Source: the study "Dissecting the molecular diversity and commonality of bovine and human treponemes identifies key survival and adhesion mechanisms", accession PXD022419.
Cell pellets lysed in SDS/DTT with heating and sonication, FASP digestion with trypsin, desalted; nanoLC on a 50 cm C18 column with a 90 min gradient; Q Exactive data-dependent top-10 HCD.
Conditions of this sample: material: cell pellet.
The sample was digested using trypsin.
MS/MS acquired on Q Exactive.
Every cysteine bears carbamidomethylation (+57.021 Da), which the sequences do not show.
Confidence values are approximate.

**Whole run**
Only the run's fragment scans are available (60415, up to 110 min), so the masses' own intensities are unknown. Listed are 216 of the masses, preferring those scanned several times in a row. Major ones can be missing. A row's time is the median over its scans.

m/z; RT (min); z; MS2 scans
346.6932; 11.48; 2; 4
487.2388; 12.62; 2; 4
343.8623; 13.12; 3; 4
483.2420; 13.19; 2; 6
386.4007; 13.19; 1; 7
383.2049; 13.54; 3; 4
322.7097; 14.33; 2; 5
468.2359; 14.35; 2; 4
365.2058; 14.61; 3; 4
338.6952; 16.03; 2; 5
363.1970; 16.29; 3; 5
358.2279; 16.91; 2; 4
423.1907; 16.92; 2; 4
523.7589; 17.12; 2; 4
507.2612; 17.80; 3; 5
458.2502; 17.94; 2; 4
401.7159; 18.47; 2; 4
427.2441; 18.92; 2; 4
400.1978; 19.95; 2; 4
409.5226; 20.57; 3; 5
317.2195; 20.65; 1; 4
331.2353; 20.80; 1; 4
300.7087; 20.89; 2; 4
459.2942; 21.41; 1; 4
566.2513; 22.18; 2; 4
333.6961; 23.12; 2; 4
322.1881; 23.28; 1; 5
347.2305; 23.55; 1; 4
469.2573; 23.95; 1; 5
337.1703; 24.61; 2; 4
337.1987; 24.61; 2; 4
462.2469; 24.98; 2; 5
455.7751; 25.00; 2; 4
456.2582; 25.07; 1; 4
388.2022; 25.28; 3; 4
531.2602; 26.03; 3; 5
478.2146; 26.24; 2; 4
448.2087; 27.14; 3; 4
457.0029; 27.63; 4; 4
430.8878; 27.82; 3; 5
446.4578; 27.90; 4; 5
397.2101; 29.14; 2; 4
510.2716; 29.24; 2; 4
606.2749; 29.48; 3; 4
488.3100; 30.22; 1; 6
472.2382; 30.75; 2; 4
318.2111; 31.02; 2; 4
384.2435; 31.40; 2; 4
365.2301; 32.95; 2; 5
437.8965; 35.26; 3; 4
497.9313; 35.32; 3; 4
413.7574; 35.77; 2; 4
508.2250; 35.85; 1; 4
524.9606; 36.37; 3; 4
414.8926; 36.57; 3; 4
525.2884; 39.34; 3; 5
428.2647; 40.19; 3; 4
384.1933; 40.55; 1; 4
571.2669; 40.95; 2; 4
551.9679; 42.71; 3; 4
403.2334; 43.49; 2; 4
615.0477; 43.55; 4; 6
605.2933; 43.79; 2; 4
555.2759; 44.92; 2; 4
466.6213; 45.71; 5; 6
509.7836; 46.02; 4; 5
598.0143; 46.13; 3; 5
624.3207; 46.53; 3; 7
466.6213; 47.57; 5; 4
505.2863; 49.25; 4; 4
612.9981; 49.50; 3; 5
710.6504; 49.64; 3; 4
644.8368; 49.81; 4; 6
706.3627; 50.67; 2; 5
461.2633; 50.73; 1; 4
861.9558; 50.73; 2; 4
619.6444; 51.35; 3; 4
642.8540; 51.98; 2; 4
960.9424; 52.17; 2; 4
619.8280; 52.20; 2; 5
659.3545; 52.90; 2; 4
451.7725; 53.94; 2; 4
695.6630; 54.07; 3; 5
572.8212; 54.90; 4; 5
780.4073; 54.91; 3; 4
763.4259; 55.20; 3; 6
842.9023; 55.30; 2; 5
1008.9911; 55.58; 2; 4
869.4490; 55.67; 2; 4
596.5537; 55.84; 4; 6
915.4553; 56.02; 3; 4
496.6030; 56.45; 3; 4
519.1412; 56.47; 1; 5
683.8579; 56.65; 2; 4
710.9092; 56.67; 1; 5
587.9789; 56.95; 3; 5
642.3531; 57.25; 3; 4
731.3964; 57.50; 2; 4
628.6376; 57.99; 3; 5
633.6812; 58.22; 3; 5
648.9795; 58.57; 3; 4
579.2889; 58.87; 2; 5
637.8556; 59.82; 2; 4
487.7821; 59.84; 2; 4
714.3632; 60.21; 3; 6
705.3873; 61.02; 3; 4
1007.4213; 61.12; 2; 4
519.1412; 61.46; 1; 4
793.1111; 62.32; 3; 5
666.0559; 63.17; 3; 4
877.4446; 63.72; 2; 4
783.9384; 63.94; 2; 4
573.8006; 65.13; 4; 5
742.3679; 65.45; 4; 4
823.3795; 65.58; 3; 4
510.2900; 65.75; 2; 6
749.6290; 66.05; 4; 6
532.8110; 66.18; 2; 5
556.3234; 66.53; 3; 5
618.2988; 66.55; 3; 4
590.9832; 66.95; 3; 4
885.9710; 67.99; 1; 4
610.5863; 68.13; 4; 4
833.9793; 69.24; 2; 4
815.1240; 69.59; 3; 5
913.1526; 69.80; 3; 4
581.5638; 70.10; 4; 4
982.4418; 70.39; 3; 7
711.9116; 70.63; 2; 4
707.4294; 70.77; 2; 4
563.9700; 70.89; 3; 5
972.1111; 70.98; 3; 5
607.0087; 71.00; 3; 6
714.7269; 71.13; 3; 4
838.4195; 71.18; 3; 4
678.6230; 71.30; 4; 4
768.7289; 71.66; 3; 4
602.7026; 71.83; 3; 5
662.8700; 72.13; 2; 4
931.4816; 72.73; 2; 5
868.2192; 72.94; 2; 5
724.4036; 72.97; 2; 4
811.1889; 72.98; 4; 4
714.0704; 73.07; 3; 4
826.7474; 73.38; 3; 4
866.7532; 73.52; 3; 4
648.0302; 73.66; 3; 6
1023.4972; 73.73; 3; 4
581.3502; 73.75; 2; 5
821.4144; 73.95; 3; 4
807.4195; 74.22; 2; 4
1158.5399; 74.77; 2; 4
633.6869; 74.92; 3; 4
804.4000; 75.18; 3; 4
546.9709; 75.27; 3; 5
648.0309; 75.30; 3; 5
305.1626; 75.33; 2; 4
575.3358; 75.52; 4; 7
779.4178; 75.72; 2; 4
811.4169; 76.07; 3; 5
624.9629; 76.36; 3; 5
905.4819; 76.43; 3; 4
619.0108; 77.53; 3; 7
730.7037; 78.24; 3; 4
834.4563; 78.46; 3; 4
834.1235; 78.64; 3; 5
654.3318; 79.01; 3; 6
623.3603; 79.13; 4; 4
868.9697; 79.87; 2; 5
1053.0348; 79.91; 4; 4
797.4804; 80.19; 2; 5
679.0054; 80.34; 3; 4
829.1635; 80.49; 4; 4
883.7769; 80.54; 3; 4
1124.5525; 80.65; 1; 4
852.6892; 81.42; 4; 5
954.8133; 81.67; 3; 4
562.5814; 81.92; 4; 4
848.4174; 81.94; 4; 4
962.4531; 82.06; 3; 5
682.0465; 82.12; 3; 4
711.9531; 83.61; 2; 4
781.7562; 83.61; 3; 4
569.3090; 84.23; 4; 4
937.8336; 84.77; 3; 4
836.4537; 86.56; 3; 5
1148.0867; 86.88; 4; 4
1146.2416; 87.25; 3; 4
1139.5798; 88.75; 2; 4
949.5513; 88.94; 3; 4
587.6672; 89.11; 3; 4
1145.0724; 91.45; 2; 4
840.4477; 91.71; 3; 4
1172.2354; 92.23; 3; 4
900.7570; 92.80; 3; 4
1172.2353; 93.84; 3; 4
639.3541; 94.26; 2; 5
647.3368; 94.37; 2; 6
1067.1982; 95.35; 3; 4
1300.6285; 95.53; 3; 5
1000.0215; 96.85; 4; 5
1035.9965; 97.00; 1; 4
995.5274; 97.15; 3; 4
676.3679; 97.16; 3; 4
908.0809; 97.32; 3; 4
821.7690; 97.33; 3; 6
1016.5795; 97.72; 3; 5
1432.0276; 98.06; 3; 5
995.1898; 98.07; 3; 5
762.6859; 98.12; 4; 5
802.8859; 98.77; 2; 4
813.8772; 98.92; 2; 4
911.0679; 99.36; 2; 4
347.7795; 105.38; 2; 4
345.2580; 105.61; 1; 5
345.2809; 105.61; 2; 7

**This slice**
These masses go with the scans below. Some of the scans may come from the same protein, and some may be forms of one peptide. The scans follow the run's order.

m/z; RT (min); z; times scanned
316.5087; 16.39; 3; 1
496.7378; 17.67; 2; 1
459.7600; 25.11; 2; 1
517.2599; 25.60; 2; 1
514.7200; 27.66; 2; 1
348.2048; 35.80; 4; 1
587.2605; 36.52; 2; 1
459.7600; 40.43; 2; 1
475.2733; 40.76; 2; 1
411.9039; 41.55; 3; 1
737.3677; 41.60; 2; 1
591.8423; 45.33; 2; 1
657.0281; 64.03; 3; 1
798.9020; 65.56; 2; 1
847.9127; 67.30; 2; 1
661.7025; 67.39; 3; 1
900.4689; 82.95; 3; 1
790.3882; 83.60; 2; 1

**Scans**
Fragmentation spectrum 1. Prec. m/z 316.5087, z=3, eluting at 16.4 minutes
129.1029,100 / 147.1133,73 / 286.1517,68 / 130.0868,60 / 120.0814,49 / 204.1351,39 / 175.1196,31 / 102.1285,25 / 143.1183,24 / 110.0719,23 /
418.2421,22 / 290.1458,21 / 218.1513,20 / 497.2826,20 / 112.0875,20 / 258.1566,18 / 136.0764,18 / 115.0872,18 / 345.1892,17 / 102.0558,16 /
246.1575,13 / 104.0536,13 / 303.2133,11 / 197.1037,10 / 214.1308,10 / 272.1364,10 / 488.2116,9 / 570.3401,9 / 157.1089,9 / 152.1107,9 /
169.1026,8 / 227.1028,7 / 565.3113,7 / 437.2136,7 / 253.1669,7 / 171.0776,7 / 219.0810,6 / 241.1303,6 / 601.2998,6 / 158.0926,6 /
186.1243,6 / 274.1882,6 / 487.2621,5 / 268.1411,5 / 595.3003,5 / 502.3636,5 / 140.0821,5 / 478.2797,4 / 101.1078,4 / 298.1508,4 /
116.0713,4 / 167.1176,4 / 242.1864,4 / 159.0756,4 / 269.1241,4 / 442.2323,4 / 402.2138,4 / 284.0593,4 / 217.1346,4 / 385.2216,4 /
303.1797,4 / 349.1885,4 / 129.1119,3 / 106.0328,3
Suggested sequence: REPFDRK (98%)
Source protein: Transcriptional repressor NrdR (nrdR, A0A0B7H174, Treponema phagedenis)
Fragment ions:
ion	m/z
K immonium	101.1078
E immonium	102.0558
R-NH3 immonium	112.0875
F immonium	120.0814
y1-H2O	129.1029
a1	129.1119
y1-NH3	130.0868
y1	147.1133
y2^2+	152.1107
a2	258.1566
b2-H2O	268.1411
b2-NH3	269.1241
b2	286.1517
y2	303.2133
y3	418.2421
y4	565.3113

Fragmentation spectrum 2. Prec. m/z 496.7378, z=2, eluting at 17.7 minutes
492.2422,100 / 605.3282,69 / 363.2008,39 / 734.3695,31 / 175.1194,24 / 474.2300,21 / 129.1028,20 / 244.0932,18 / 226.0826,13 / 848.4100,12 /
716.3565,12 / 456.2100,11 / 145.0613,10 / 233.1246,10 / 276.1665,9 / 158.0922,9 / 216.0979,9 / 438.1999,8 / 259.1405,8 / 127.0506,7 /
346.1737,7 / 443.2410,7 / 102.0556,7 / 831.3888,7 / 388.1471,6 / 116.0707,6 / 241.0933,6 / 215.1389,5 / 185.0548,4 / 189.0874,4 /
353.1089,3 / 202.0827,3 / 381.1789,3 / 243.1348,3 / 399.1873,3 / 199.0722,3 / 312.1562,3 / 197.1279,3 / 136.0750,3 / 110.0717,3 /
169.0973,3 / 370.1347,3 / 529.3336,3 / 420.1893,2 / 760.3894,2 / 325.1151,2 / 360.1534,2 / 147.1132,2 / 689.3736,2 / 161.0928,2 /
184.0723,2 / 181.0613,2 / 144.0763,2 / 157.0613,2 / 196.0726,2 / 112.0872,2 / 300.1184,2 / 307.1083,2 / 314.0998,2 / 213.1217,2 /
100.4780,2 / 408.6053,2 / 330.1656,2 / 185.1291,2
Suggested sequence: GSNEIESTR (99%)
Source protein: Transcriptional repressor NrdR (nrdR, A0A0B7H174, Treponema phagedenis)
Fragment ions:
ion	m/z
E immonium	102.0556
R-NH3 immonium	112.0872
b2-H2O	127.0506
b2	145.0613
y1-NH3	158.0922
int ST-CO	161.0928
y1	175.1194
int SN-H2O	184.0723
int ST	189.0874
int SN	202.0827
int EI-CO	215.1389
int NE-CO	216.0979
int NE-H2O	226.0826
b3-H2O	241.0933
int EI	243.1348
int NE	244.0932
y2-NH3	259.1405
y2	276.1665
int IES-H2O	312.1562
int IES	330.1656
y3-NH3	346.1737
a4	360.1534
y3	363.2008
b4-H2O	370.1347
b4	388.1471
y4-H2O	474.2300
y4	492.2422
y5	605.3282
y6-H2O	716.3565
y6	734.3695
y7-NH3	831.3888
y7	848.4100

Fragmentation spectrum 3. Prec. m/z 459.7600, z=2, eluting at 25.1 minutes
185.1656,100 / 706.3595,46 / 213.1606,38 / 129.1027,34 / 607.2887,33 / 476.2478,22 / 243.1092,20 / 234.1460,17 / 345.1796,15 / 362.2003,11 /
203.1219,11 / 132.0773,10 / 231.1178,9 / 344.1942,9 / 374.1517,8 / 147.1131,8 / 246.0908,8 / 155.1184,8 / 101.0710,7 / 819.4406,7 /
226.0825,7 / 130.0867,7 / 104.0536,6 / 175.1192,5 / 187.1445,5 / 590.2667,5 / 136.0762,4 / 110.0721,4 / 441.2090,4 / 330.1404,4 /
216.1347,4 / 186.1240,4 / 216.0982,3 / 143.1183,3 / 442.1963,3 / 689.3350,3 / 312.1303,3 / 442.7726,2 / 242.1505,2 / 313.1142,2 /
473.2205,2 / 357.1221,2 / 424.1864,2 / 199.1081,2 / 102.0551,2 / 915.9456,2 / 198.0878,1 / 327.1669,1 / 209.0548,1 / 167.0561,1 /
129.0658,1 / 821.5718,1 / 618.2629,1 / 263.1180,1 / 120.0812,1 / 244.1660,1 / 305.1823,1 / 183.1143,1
Suggested sequence: VLVMNQSK (99%)
Source protein: Cobalt transport protein (TPHV1_510047, A0A0B7H180, Treponema phagedenis)
Fragment ions:
ion	m/z
Q immonium	101.0710
M immonium	104.0536
y1-H2O	129.1027
y1-NH3	130.0867
y1	147.1131
a2	185.1656
int QS-H2O	198.0878
int VM-CO	203.1219
b2	213.1606
int QS	216.0982
y2-H2O	216.1347
int VM	231.1178
y2	234.1460
int NQ	243.1092
int MN	246.0908
int NQS-H2O	312.1303
int NQS	330.1404
y3-H2O	344.1942
y3-NH3	345.1796
y3	362.2003
int MNQ	374.1517
int VMNQ	473.2205
y4	476.2478
y5-NH3	590.2667
y5	607.2887
y6-NH3	689.3350
y6	706.3595
y7	819.4406

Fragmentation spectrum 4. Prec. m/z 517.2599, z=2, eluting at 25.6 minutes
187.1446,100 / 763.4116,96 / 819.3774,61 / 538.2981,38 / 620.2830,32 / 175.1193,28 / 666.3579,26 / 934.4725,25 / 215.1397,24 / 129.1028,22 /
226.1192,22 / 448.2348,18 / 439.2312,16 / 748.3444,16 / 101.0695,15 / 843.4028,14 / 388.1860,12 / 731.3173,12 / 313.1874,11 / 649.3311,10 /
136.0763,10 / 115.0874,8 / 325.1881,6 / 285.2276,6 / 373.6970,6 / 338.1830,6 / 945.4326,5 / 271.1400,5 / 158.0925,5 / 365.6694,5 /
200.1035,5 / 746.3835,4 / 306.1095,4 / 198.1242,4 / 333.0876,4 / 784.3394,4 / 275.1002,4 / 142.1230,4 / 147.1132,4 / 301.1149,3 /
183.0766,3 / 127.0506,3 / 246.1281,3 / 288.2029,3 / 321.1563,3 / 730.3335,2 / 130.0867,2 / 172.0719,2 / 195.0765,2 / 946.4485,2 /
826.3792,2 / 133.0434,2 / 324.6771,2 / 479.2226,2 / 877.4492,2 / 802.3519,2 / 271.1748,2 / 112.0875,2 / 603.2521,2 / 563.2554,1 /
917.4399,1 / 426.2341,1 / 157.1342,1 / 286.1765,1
Suggested sequence: TLAQGDCIR (99%)
Source protein: Transcriptional repressor NrdR (nrdR, A0A0B7H174, Treponema phagedenis)
Fragment ions:
ion	m/z
Q immonium	101.0695
R-NH3 immonium	112.0875
C(cam) immonium	133.0434
y1-NH3	158.0925
y1	175.1193
a2	187.1446
int AQ	200.1035
b2	215.1397
y2-NH3	271.1748
b3	286.1765
y2	288.2029
int QGD	301.1149
int LAQ	313.1874
int GDC	333.0876
y6-H2O^2+	365.6694
y3	448.2348
y4	563.2554
y5-NH3	603.2521
y5	620.2830
y6-H2O	730.3335
y6-NH3	731.3173
y6	748.3444
y7-NH3	802.3519
y7	819.3774
Probably co-isolated: VGNPQVTYR, 2+, precursor 517.28. Ions: b3 271.1400, y2 338.1830, y3 439.2312, y4 538.2981, y5 666.3579, y6 763.4116, y7 877.4492, y8 934.4725

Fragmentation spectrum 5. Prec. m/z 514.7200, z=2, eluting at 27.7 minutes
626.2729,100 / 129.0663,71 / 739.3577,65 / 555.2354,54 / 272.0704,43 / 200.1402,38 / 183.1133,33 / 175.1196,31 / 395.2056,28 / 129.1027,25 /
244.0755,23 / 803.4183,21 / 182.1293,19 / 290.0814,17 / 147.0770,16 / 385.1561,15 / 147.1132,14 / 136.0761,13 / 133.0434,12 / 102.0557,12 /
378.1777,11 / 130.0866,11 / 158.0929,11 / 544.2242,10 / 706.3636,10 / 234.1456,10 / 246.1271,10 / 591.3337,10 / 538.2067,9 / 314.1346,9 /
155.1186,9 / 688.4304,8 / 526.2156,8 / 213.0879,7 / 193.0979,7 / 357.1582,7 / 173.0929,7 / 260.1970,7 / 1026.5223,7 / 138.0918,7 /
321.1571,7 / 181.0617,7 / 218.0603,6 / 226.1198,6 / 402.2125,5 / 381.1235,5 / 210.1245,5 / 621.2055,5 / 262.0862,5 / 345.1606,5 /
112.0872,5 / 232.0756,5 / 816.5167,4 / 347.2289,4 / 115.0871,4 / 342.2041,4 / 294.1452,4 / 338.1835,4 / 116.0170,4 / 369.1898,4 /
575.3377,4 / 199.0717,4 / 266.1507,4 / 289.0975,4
Suggested sequence: ECLACGYR (99%)
Source protein: Transcriptional repressor NrdR (nrdR, A0A0B7H174, Treponema phagedenis)
Fragment ions:
ion	m/z
a1	102.0557
R-NH3 immonium	112.0872
C(cam) immonium	133.0434
Y immonium	136.0761
y1-NH3	158.0929
y1	175.1196
int CG	218.0603
int AC	232.0756
a2	262.0862
b2-H2O	272.0704
int ACG	289.0975
b2	290.0814
y2-NH3	321.1571
y2	338.1835
int CLA	345.1606
y3-NH3	378.1777
int CGY	381.1235
b3-H2O	385.1561
y3	395.2056
y4-NH3	538.2067
y4	555.2354
y5	626.2729
y6	739.3577
Probably co-isolated: VNKLEVLSK, 2+, precursor 515.32. Ions: y1 147.1132, y2 234.1456, y3 347.2289, y5 575.3377, y6 688.4304, y7 816.5167

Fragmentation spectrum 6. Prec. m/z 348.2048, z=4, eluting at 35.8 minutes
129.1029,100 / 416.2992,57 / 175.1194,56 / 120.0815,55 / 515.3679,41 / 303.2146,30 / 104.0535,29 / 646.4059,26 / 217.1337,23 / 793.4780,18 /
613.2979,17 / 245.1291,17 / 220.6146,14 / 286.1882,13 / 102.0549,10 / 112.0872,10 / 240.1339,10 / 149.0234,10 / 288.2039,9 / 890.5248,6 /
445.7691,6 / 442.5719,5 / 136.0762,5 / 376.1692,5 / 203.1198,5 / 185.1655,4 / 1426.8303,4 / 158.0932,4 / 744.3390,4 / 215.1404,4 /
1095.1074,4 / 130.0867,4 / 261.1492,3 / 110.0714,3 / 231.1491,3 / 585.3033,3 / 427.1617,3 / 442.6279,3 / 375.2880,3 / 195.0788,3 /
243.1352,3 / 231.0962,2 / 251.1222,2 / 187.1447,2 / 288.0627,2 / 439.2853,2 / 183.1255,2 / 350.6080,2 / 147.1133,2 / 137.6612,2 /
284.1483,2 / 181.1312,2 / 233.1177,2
Suggested sequence: IEEKPFMVIKR (99%)
Source protein: Transcriptional repressor NrdR (nrdR, A0A0B7H174, Treponema phagedenis)
Fragment ions:
ion	m/z
E immonium	102.0549
M immonium	104.0535
R-NH3 immonium	112.0872
F immonium	120.0815
y1-NH3	158.0932
y1	175.1194
a2	215.1404
int PF-CO	217.1337
b2	243.1352
int PF	245.1291
y2-NH3	286.1882
y2	303.2146
int PFM	376.1692
y3	416.2992
y7^2+	445.7691
y4	515.3679
y5	646.4059
y6	793.4780
y7	890.5248

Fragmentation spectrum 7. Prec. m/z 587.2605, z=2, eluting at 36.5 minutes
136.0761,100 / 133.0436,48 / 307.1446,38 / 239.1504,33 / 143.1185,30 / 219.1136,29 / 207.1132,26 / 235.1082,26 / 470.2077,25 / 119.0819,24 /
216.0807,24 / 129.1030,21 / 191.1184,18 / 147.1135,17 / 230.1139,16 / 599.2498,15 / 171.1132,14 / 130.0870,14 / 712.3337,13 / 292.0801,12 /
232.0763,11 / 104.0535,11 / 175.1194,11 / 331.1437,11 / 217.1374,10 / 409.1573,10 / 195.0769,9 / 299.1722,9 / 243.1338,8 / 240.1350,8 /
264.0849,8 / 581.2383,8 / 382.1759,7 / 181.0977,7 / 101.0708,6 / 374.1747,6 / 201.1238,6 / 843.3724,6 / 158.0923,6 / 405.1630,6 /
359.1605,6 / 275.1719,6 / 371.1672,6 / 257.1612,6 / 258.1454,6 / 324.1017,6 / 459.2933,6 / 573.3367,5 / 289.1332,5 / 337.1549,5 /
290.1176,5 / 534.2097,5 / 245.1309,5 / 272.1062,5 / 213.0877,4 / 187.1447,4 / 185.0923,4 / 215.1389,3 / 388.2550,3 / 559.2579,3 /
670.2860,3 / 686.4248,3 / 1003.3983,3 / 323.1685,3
Suggested sequence: VACMIEYCK (99%)
Source protein: Cobalt transport protein (TPHV1_510047, A0A0B7H180, Treponema phagedenis)
Fragment ions:
ion	m/z
M immonium	104.0535
y1-H2O	129.1030
y1-NH3	130.0870
C(cam) immonium	133.0436
Y immonium	136.0761
a2	143.1185
y1	147.1135
b2	171.1132
y2-H2O	289.1332
y2-NH3	290.1176
y2	307.1446
b3	331.1437
int MIE	374.1747
int CMI	405.1630
y3	470.2077
int CMIE	534.2097
y4-H2O	581.2383
y4	599.2498
y5	712.3337
y6	843.3724
y7	1003.3983

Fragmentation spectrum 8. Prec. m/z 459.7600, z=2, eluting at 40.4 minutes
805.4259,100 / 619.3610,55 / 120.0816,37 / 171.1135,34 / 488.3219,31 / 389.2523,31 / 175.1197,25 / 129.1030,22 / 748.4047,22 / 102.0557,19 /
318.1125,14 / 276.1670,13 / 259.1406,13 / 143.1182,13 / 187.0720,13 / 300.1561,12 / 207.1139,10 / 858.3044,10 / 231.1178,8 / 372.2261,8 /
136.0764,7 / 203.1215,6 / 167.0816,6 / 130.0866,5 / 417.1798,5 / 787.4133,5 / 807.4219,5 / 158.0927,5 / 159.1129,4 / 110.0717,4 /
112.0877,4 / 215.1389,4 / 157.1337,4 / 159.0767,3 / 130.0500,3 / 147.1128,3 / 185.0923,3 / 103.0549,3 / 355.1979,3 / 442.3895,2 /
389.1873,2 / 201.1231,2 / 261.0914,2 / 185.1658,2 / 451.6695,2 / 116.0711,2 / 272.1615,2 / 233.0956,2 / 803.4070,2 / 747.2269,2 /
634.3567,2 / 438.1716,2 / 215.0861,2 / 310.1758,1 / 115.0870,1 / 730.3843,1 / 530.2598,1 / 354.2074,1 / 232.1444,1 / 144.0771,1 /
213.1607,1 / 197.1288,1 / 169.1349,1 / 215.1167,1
Suggested sequence: LGEMVLTR (99%)
Source protein: Transcriptional repressor NrdR (nrdR, A0A0B7H174, Treponema phagedenis)
Fragment ions:
ion	m/z
E immonium	102.0557
R-NH3 immonium	112.0877
a2	143.1182
y1-NH3	158.0927
int GE-CO	159.0767
b2	171.1135
y1	175.1197
int VL-CO	185.1658
int GE	187.0720
int LT-H2O	197.1288
int MV-CO	203.1215
int VL	213.1607
int LT	215.1389
int MV	231.1178
int EM-CO	233.0956
y2-NH3	259.1406
int EM	261.0914
a3	272.1615
y2	276.1670
b3	300.1561
int GEM	318.1125
y3-NH3	372.2261
y3	389.2523
int GEMV	417.1798
y4	488.3219
y5	619.3610
y6	748.4047
y7-H2O	787.4133
y7	805.4259

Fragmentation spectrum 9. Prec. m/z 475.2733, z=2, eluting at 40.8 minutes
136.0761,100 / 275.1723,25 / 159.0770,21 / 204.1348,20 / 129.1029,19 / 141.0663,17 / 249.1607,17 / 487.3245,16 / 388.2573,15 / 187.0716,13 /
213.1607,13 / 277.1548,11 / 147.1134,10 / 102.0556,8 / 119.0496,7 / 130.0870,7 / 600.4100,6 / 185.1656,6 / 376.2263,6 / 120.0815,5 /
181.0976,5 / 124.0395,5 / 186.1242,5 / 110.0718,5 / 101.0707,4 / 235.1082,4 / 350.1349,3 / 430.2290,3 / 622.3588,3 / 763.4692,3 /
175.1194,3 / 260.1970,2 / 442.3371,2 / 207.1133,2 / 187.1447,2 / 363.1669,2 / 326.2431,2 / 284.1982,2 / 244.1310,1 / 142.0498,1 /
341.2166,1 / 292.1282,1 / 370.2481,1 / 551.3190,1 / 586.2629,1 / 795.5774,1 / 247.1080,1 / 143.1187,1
Suggested sequence: GEYIVLAGK (99%)
Source protein: Cobalt transport protein (TPHV1_510047, A0A0B7H180, Treponema phagedenis)
Fragment ions:
ion	m/z
E immonium	102.0556
y1-H2O	129.1029
y1-NH3	130.0870
Y immonium	136.0761
y1	147.1134
a2	159.0770
int IV-CO	185.1656
y2-H2O	186.1242
b2	187.0716
y2	204.1348
int IV	213.1607
int YI-CO	249.1607
y3	275.1723
int YI	277.1548
int VLA	284.1982
int IVL	326.2431
int VLAG	341.2166
b3	350.1349
y4-H2O	370.2481
int YIV	376.2263
y4	388.2573
y5	487.3245
y6	600.4100
y7	763.4692

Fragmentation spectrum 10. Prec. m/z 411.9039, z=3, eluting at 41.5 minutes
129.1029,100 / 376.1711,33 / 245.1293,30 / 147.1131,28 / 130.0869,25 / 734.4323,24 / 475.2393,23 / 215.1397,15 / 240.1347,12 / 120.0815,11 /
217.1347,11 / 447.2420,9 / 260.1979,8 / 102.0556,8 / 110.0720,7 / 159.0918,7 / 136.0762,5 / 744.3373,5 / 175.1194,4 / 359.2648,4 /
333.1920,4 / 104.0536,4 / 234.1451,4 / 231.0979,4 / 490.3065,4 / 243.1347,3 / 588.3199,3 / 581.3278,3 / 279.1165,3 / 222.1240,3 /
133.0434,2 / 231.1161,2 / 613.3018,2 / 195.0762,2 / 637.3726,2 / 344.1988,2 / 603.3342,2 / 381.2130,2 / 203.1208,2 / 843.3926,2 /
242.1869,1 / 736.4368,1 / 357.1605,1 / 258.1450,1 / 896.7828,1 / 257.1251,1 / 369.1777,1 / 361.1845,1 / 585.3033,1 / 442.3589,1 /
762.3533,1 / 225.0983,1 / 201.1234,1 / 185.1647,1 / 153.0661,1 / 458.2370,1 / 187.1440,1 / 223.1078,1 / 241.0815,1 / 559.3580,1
Compared with scan 6, this peptide measures about 156.10 Da lighter. Shared peaks include that scan's b2. Moved by the same mass: scan 6's y2 to 147.1131 (y1 here), y3 to 260.1979 (y2 here), y4 to 359.2648 (y3 here), y5 to 490.3065 (y4 here), y6 to 637.3726 (y5 here).
Suggested sequence: IEEKPFMVIK (99%)
Source protein: Transcriptional repressor NrdR (nrdR, A0A0B7H174, Treponema phagedenis)
Fragment ions:
ion	m/z
E immonium	102.0556
M immonium	104.0536
F immonium	120.0815
y1-H2O	129.1029
y1-NH3	130.0869
y1	147.1131
a2	215.1397
y2-H2O	242.1869
b2	243.1347
y2	260.1979
int MVI	344.1988
y3	359.2648
int PFM	376.1711
int PFMV	475.2393
y4	490.3065
int PFMVI	588.3199
y5	637.3726
y6	734.4323

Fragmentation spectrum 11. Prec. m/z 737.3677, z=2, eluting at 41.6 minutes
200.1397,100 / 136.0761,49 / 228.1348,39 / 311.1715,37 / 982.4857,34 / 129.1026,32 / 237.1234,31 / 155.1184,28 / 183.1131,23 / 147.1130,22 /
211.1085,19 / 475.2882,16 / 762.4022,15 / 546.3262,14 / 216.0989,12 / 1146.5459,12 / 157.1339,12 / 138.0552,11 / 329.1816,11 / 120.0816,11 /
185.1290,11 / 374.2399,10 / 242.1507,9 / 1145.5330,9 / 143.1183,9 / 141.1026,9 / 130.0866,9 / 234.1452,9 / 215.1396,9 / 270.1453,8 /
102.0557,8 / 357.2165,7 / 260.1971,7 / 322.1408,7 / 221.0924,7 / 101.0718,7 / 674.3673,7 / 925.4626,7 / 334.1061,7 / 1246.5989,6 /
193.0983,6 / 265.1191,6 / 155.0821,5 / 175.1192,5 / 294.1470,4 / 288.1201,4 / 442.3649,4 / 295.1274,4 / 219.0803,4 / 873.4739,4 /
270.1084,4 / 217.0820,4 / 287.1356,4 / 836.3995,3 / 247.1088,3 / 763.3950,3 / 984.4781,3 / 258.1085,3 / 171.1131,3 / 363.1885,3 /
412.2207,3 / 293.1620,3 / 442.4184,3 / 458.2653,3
Suggested sequence: NLTYGYSEATNIK (99%)
Source protein: Cobalt transport protein (TPHV1_510047, A0A0B7H180, Treponema phagedenis)
Fragment ions:
ion	m/z
E immonium	102.0557
y1-H2O	129.1026
y1-NH3	130.0866
Y immonium	136.0761
y1	147.1130
int YG-CO	193.0983
a2	200.1397
b2-NH3	211.1085
int LT	215.1396
int TN	216.0989
int SE	217.0820
int YG	221.0924
b2	228.1348
int TY-CO	237.1234
int TY-H2O	247.1088
y2	260.1971
int TY	265.1191
int SEA-H2O	270.1084
int ATN	287.1356
int SEA	288.1201
b3-H2O	311.1715
int TYG	322.1408
b3	329.1816
y3-NH3	357.2165
y3	374.2399
y4-NH3	458.2653
y4	475.2882
y5	546.3262
y7	762.4022
y8	925.4626
y9	982.4857
y11	1246.5989

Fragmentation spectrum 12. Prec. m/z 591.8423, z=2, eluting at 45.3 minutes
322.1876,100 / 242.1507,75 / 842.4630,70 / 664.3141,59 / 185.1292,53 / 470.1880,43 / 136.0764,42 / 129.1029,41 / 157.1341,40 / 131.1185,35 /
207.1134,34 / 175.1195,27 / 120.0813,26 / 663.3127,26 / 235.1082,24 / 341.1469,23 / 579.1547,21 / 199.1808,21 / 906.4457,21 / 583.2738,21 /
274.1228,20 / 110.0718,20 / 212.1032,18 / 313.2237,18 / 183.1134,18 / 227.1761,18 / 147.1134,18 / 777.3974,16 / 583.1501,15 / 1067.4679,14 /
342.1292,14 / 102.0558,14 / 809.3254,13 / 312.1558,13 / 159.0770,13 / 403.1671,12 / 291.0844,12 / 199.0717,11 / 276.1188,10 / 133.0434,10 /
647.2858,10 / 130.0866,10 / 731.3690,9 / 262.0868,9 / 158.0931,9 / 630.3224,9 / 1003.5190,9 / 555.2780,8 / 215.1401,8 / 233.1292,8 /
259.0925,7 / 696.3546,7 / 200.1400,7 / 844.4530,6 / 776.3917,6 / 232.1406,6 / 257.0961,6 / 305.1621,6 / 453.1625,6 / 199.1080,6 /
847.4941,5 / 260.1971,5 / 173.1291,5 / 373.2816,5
Suggested sequence: IAGVPNEEILK (99%)
Source protein: Cobalt transport protein (TPHV1_510047, A0A0B7H180, Treponema phagedenis)
Fragment ions:
ion	m/z
E immonium	102.0558
y1-H2O	129.1029
y1-NH3	130.0866
y1	147.1134
a2	157.1341
b2	185.1292
b3	242.1507
y2	260.1971
int PNE	341.1469
y3	373.2816
int PNEE	470.1880
int PNEEI	583.2738
int PNEEIL	696.3546
y7	842.4630

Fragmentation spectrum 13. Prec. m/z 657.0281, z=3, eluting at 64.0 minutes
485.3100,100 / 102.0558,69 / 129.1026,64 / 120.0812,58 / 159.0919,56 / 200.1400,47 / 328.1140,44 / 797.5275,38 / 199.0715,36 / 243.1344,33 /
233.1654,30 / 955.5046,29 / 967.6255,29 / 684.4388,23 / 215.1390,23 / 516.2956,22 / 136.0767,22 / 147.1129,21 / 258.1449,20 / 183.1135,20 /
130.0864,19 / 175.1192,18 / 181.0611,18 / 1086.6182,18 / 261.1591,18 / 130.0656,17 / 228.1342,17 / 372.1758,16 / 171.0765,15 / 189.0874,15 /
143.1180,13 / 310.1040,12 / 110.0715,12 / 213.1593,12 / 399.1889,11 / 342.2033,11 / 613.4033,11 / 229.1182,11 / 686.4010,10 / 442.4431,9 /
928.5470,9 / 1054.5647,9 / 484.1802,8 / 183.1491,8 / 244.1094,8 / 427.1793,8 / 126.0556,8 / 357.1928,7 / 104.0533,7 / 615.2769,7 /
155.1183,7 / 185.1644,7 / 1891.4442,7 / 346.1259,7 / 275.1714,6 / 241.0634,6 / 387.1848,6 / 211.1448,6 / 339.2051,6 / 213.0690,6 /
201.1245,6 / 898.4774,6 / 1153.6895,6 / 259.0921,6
Suggested sequence: ESEVLEEWGIIAKPLQK (99%)
Source protein: Cobalt transport protein (TPHV1_510047, A0A0B7H180, Treponema phagedenis)
Fragment ions:
ion	m/z
a1	102.0558
y1-H2O	129.1026
y1-NH3	130.0864
y1	147.1129
W immonium	159.0919
int PL-CO	183.1491
int VL-CO	185.1644
a2	189.0874
b2-H2O	199.0715
int AK	200.1400
int EV-CO	201.1245
int PL	211.1448
int VL	213.1593
int LE-CO	215.1390
int EV	229.1182
int LE	243.1344
int WG	244.1094
y2-NH3	258.1449
int EE	259.0921
y2	275.1714
b3-H2O	328.1140
int PLQ	339.2051
int EVL	342.2033
b3	346.1259
int WGI	357.1928
int LEE	372.1758
b4-H2O	427.1793
y4	485.3100
y5	613.4033
y6	684.4388
y7	797.5275
y9	967.6255
y10	1153.6895

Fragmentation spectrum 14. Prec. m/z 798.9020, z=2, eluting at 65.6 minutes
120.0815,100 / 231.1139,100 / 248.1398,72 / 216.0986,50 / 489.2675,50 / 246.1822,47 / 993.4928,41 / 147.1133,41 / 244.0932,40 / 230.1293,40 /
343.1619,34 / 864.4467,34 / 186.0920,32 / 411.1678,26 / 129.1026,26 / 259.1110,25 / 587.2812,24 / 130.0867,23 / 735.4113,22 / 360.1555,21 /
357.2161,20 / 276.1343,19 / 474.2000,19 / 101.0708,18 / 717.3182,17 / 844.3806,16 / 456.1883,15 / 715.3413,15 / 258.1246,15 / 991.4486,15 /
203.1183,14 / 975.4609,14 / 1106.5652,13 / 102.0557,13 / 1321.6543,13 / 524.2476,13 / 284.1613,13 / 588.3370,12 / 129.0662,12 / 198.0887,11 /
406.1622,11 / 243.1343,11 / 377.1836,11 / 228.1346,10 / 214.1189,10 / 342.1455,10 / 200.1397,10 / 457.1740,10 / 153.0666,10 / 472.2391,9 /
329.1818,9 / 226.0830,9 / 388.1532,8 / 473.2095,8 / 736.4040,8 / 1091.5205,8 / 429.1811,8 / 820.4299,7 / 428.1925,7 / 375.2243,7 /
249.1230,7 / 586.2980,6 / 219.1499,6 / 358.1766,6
Suggested sequence: QFTNLEEFVNEVK (99%)
Source protein: Transcriptional repressor NrdR (nrdR, A0A0B7H174, Treponema phagedenis)
Fragment ions:
ion	m/z
a1	101.0708
E immonium	102.0557
F immonium	120.0815
y1-H2O	129.1026
y1-NH3	130.0867
y1	147.1133
int TN-H2O	198.0887
int NL-CO	200.1397
int VN	214.1189
int TN	216.0986
int NE-H2O	226.0830
int NL	228.1346
int FT-H2O	231.1139
int LE	243.1343
int NE	244.0932
y2	246.1822
a2	248.1398
int FT	249.1230
b2-H2O	258.1246
b2-NH3	259.1110
b2	276.1343
int TNL	329.1818
int VNE	343.1619
y3-H2O	357.2161
b3-NH3	360.1555
y3	375.2243
b3	377.1836
int EEF-H2O	388.1532
int EEF	406.1622
y4-NH3	472.2391
b4-H2O	473.2095
b4-NH3	474.2000
y4	489.2675
b5-H2O	586.2980
b5-NH3	587.2812
y5	588.3370
b6-H2O	715.3413
y6	735.4113
b7-H2O	844.3806
y7	864.4467
b8-H2O	991.4486
y8	993.4928
y9	1106.5652
y11	1321.6543

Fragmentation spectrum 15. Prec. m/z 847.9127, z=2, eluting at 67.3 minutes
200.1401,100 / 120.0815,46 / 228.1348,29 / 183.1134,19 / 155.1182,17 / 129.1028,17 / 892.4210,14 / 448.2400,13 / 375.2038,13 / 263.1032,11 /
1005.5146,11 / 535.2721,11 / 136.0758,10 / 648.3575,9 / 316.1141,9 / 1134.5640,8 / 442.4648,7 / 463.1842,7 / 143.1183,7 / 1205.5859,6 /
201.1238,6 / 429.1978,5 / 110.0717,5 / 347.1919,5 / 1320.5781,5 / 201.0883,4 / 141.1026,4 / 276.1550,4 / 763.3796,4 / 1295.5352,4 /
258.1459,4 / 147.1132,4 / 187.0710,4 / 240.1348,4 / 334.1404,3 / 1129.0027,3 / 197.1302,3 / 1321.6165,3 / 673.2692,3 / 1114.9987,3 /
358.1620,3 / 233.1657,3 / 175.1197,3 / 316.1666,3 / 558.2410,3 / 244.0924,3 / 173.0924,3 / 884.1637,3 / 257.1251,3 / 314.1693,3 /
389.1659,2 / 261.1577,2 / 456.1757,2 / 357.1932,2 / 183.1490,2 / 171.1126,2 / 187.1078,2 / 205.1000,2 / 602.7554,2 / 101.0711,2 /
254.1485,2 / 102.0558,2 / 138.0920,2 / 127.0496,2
Suggested sequence: NLFDAEIEDLSTAEK (99%)
Source protein: Cobalt transport protein (TPHV1_510047, A0A0B7H180, Treponema phagedenis)
Fragment ions:
ion	m/z
E immonium	102.0558
F immonium	120.0815
y1-H2O	129.1028
y1	147.1132
int TA	173.0924
int LS-H2O	183.1134
int DA	187.0710
a2	200.1401
int AE	201.0883
int LS	201.1238
b2	228.1348
int LF-CO	233.1657
y2-H2O	258.1459
int LF	261.1577
int FD	263.1032
y2	276.1550
int AEI	314.1693
int DAE	316.1141
int FDA	334.1404
y3	347.1919
b3-H2O	357.1932
int IED	358.1620
b3	375.2038
int STAE	389.1659
int DAEI	429.1978
y4	448.2400
int FDAE	463.1842
y5	535.2721
y6	648.3575
y7	763.3796
y8	892.4210
y9	1005.5146
y10	1134.5640
y11	1205.5859

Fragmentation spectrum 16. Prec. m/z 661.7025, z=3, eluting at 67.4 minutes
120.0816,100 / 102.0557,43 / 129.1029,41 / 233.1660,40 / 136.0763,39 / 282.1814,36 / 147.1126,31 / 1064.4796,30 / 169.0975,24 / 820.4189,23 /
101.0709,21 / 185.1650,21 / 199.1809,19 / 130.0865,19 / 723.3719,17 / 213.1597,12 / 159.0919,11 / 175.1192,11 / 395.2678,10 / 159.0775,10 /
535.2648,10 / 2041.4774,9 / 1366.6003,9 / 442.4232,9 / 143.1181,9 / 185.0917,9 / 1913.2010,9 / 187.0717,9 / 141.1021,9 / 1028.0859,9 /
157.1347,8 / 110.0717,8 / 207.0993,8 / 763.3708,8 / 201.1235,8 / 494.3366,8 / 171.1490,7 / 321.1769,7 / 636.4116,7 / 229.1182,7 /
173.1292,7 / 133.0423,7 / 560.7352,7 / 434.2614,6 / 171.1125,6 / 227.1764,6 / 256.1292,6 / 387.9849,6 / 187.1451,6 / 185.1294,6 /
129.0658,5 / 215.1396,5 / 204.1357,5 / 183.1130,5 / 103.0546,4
Suggested sequence: ILQPALLVADEPSAMLSSK (90%)
Source protein: Cobalt transport protein (TPHV1_510047, A0A0B7H180, Treponema phagedenis)
Fragment ions:
ion	m/z
Q immonium	101.0709
E immonium	102.0557
y1-H2O	129.1029
y1-NH3	130.0865
y1	147.1126
a2	199.1809
b2	227.1764
int PSA	256.1292
int PAL	282.1814
y3	321.1769
int PALL	395.2678
y4	434.2614
int PALLV	494.3366
b6	636.4116
y7	723.3719
y8	820.4189
y10	1064.4796

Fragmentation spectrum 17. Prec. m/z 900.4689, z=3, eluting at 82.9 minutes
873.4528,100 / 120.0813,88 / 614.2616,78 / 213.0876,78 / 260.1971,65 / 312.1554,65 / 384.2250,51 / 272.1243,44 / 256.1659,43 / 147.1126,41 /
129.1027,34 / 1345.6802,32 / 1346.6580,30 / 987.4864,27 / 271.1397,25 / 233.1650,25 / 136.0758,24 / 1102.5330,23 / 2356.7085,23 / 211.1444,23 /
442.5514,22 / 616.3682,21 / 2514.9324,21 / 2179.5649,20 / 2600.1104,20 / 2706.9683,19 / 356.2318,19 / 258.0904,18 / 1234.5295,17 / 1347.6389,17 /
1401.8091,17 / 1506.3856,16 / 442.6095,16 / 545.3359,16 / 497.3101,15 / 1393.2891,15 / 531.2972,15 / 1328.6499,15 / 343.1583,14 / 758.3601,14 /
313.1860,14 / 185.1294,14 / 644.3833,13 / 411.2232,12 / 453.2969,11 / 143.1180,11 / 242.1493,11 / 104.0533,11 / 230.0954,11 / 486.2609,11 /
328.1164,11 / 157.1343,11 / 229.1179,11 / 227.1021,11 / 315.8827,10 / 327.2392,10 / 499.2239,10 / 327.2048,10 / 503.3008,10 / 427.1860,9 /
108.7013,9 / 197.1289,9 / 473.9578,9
Suggested sequence: AALAGIFIADPDVVLMDNPCAGLDIK (99%)
Source protein: Cobalt transport protein (TPHV1_510047, A0A0B7H180, Treponema phagedenis)
Fragment ions:
ion	m/z
M immonium	104.0533
F immonium	120.0813
y1-H2O	129.1027
y1	147.1126
int LAG	242.1493
b3	256.1659
y2	260.1971
int PDV	312.1554
int ALAG	313.1860
b4	327.2048
int DPD	328.1164
a5	356.2318
b5	384.2250
int PDVV	411.2232
int DPDV	427.1860
b6	497.3101
y5	545.3359
int PCAGLD	614.2616
y6	616.3682
b7	644.3833
y8	873.4528
y9	987.4864
y10	1102.5330
y12-H2O	1328.6499
y12	1346.6580

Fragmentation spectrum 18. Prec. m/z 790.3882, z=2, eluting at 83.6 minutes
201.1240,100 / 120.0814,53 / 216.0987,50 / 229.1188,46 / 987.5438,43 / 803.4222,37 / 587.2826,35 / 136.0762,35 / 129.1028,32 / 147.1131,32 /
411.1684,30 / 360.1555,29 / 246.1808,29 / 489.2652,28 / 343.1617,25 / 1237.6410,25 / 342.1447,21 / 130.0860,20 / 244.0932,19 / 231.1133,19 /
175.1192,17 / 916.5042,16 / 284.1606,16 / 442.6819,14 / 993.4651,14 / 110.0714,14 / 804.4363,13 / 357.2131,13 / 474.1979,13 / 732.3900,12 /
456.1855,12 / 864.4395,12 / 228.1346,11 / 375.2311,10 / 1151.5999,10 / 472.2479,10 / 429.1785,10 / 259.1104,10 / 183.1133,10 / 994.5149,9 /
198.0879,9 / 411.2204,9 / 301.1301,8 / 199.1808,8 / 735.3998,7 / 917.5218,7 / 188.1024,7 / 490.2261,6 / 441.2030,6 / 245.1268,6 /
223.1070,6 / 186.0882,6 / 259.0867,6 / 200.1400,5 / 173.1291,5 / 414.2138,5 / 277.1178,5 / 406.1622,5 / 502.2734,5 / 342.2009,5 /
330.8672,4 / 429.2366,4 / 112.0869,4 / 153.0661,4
Compared with scan 14, this peptide measures about 17.03 Da lighter. Shared peaks include scan 14's y1, y2, y3, y4, y6 and y7. Moved by the same mass: that scan's b2 to 259.1104, b3 to 360.1555.
Suggested sequence: [Gln->pyro-Glu]-QFTNLEEFVNEVK (99%)
Source protein: Transcriptional repressor NrdR (nrdR, A0A0B7H174, Treponema phagedenis)
Fragment ions:
ion	m/z
F immonium	120.0814
y1-H2O	129.1028
y1-NH3	130.0860
y1	147.1131
a2	231.1133
y2	246.1808
b2	259.1104
b3-H2O	342.1447
int VNE	343.1617
y3-H2O	357.2131
b3	360.1555
y3	375.2311
int EEF	406.1622
b4-H2O	456.1855
y4-NH3	472.2479
b4	474.1979
y4	489.2652
int EFVN	490.2261
b5	587.2826
y6	735.3998
y7	864.4395
Probably co-isolated: DILSYAIAVEELSR, 2+, precursor 789.92. Ions: y1 175.1192, b2 229.1188, b3 342.2009, b4 429.2366, y6 732.3900, y7 803.4222, y8 916.5042, y9 987.5438, y11 1237.6410

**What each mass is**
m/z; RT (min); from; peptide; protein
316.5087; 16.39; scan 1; REPFDRK; nrdR
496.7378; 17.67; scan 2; GSNEIESTR; nrdR
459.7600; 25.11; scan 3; VLVMNQSK; Cobalt transport protein (A0A0B7H180)
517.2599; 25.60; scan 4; TLAQGDCIR; nrdR
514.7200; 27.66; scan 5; ECLACGYR; nrdR
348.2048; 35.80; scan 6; IEEKPFMVIKR; nrdR
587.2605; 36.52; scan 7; VACMIEYCK; Cobalt transport protein (A0A0B7H180)
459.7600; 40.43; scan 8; LGEMVLTR; nrdR
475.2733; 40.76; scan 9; GEYIVLAGK; Cobalt transport protein (A0A0B7H180)
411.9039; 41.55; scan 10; IEEKPFMVIK; nrdR
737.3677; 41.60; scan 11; NLTYGYSEATNIK; Cobalt transport protein (A0A0B7H180)
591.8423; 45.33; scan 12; IAGVPNEEILK; Cobalt transport protein (A0A0B7H180)
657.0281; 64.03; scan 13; ESEVLEEWGIIAKPLQK; Cobalt transport protein (A0A0B7H180)
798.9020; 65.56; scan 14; QFTNLEEFVNEVK; nrdR
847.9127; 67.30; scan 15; NLFDAEIEDLSTAEK; Cobalt transport protein (A0A0B7H180)
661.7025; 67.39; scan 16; ILQPALLVADEPSAMLSSK; Cobalt transport protein (A0A0B7H180)
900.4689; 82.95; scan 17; AALAGIFIADPDVVLMDNPCAGLDIK; Cobalt transport protein (A0A0B7H180)
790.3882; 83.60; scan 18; [Gln->pyro-Glu]-QFTNLEEFVNEVK; nrdR

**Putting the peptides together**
- Scans 1, 2, 4, 5, 6, 8, 10, 14 and 18: 8 peptides of Transcriptional repressor NrdR (nrdR, A0A0B7H174, Treponema phagedenis). These scans cover residues 18-26, 30-37, 44-54, 58-64, 101-117 and 135-147 of its 155 residues.
- Scans 3, 7, 9, 11, 12, 13, 15, 16 and 17: 9 peptides of Cobalt transport protein (TPHV1_510047, A0A0B7H180, Treponema phagedenis). These scans cover residues 8-20, 32-40, 123-131, 134-148, 158-176, 211-218, 232-248, 345-355 and 387-412 of its 738 residues.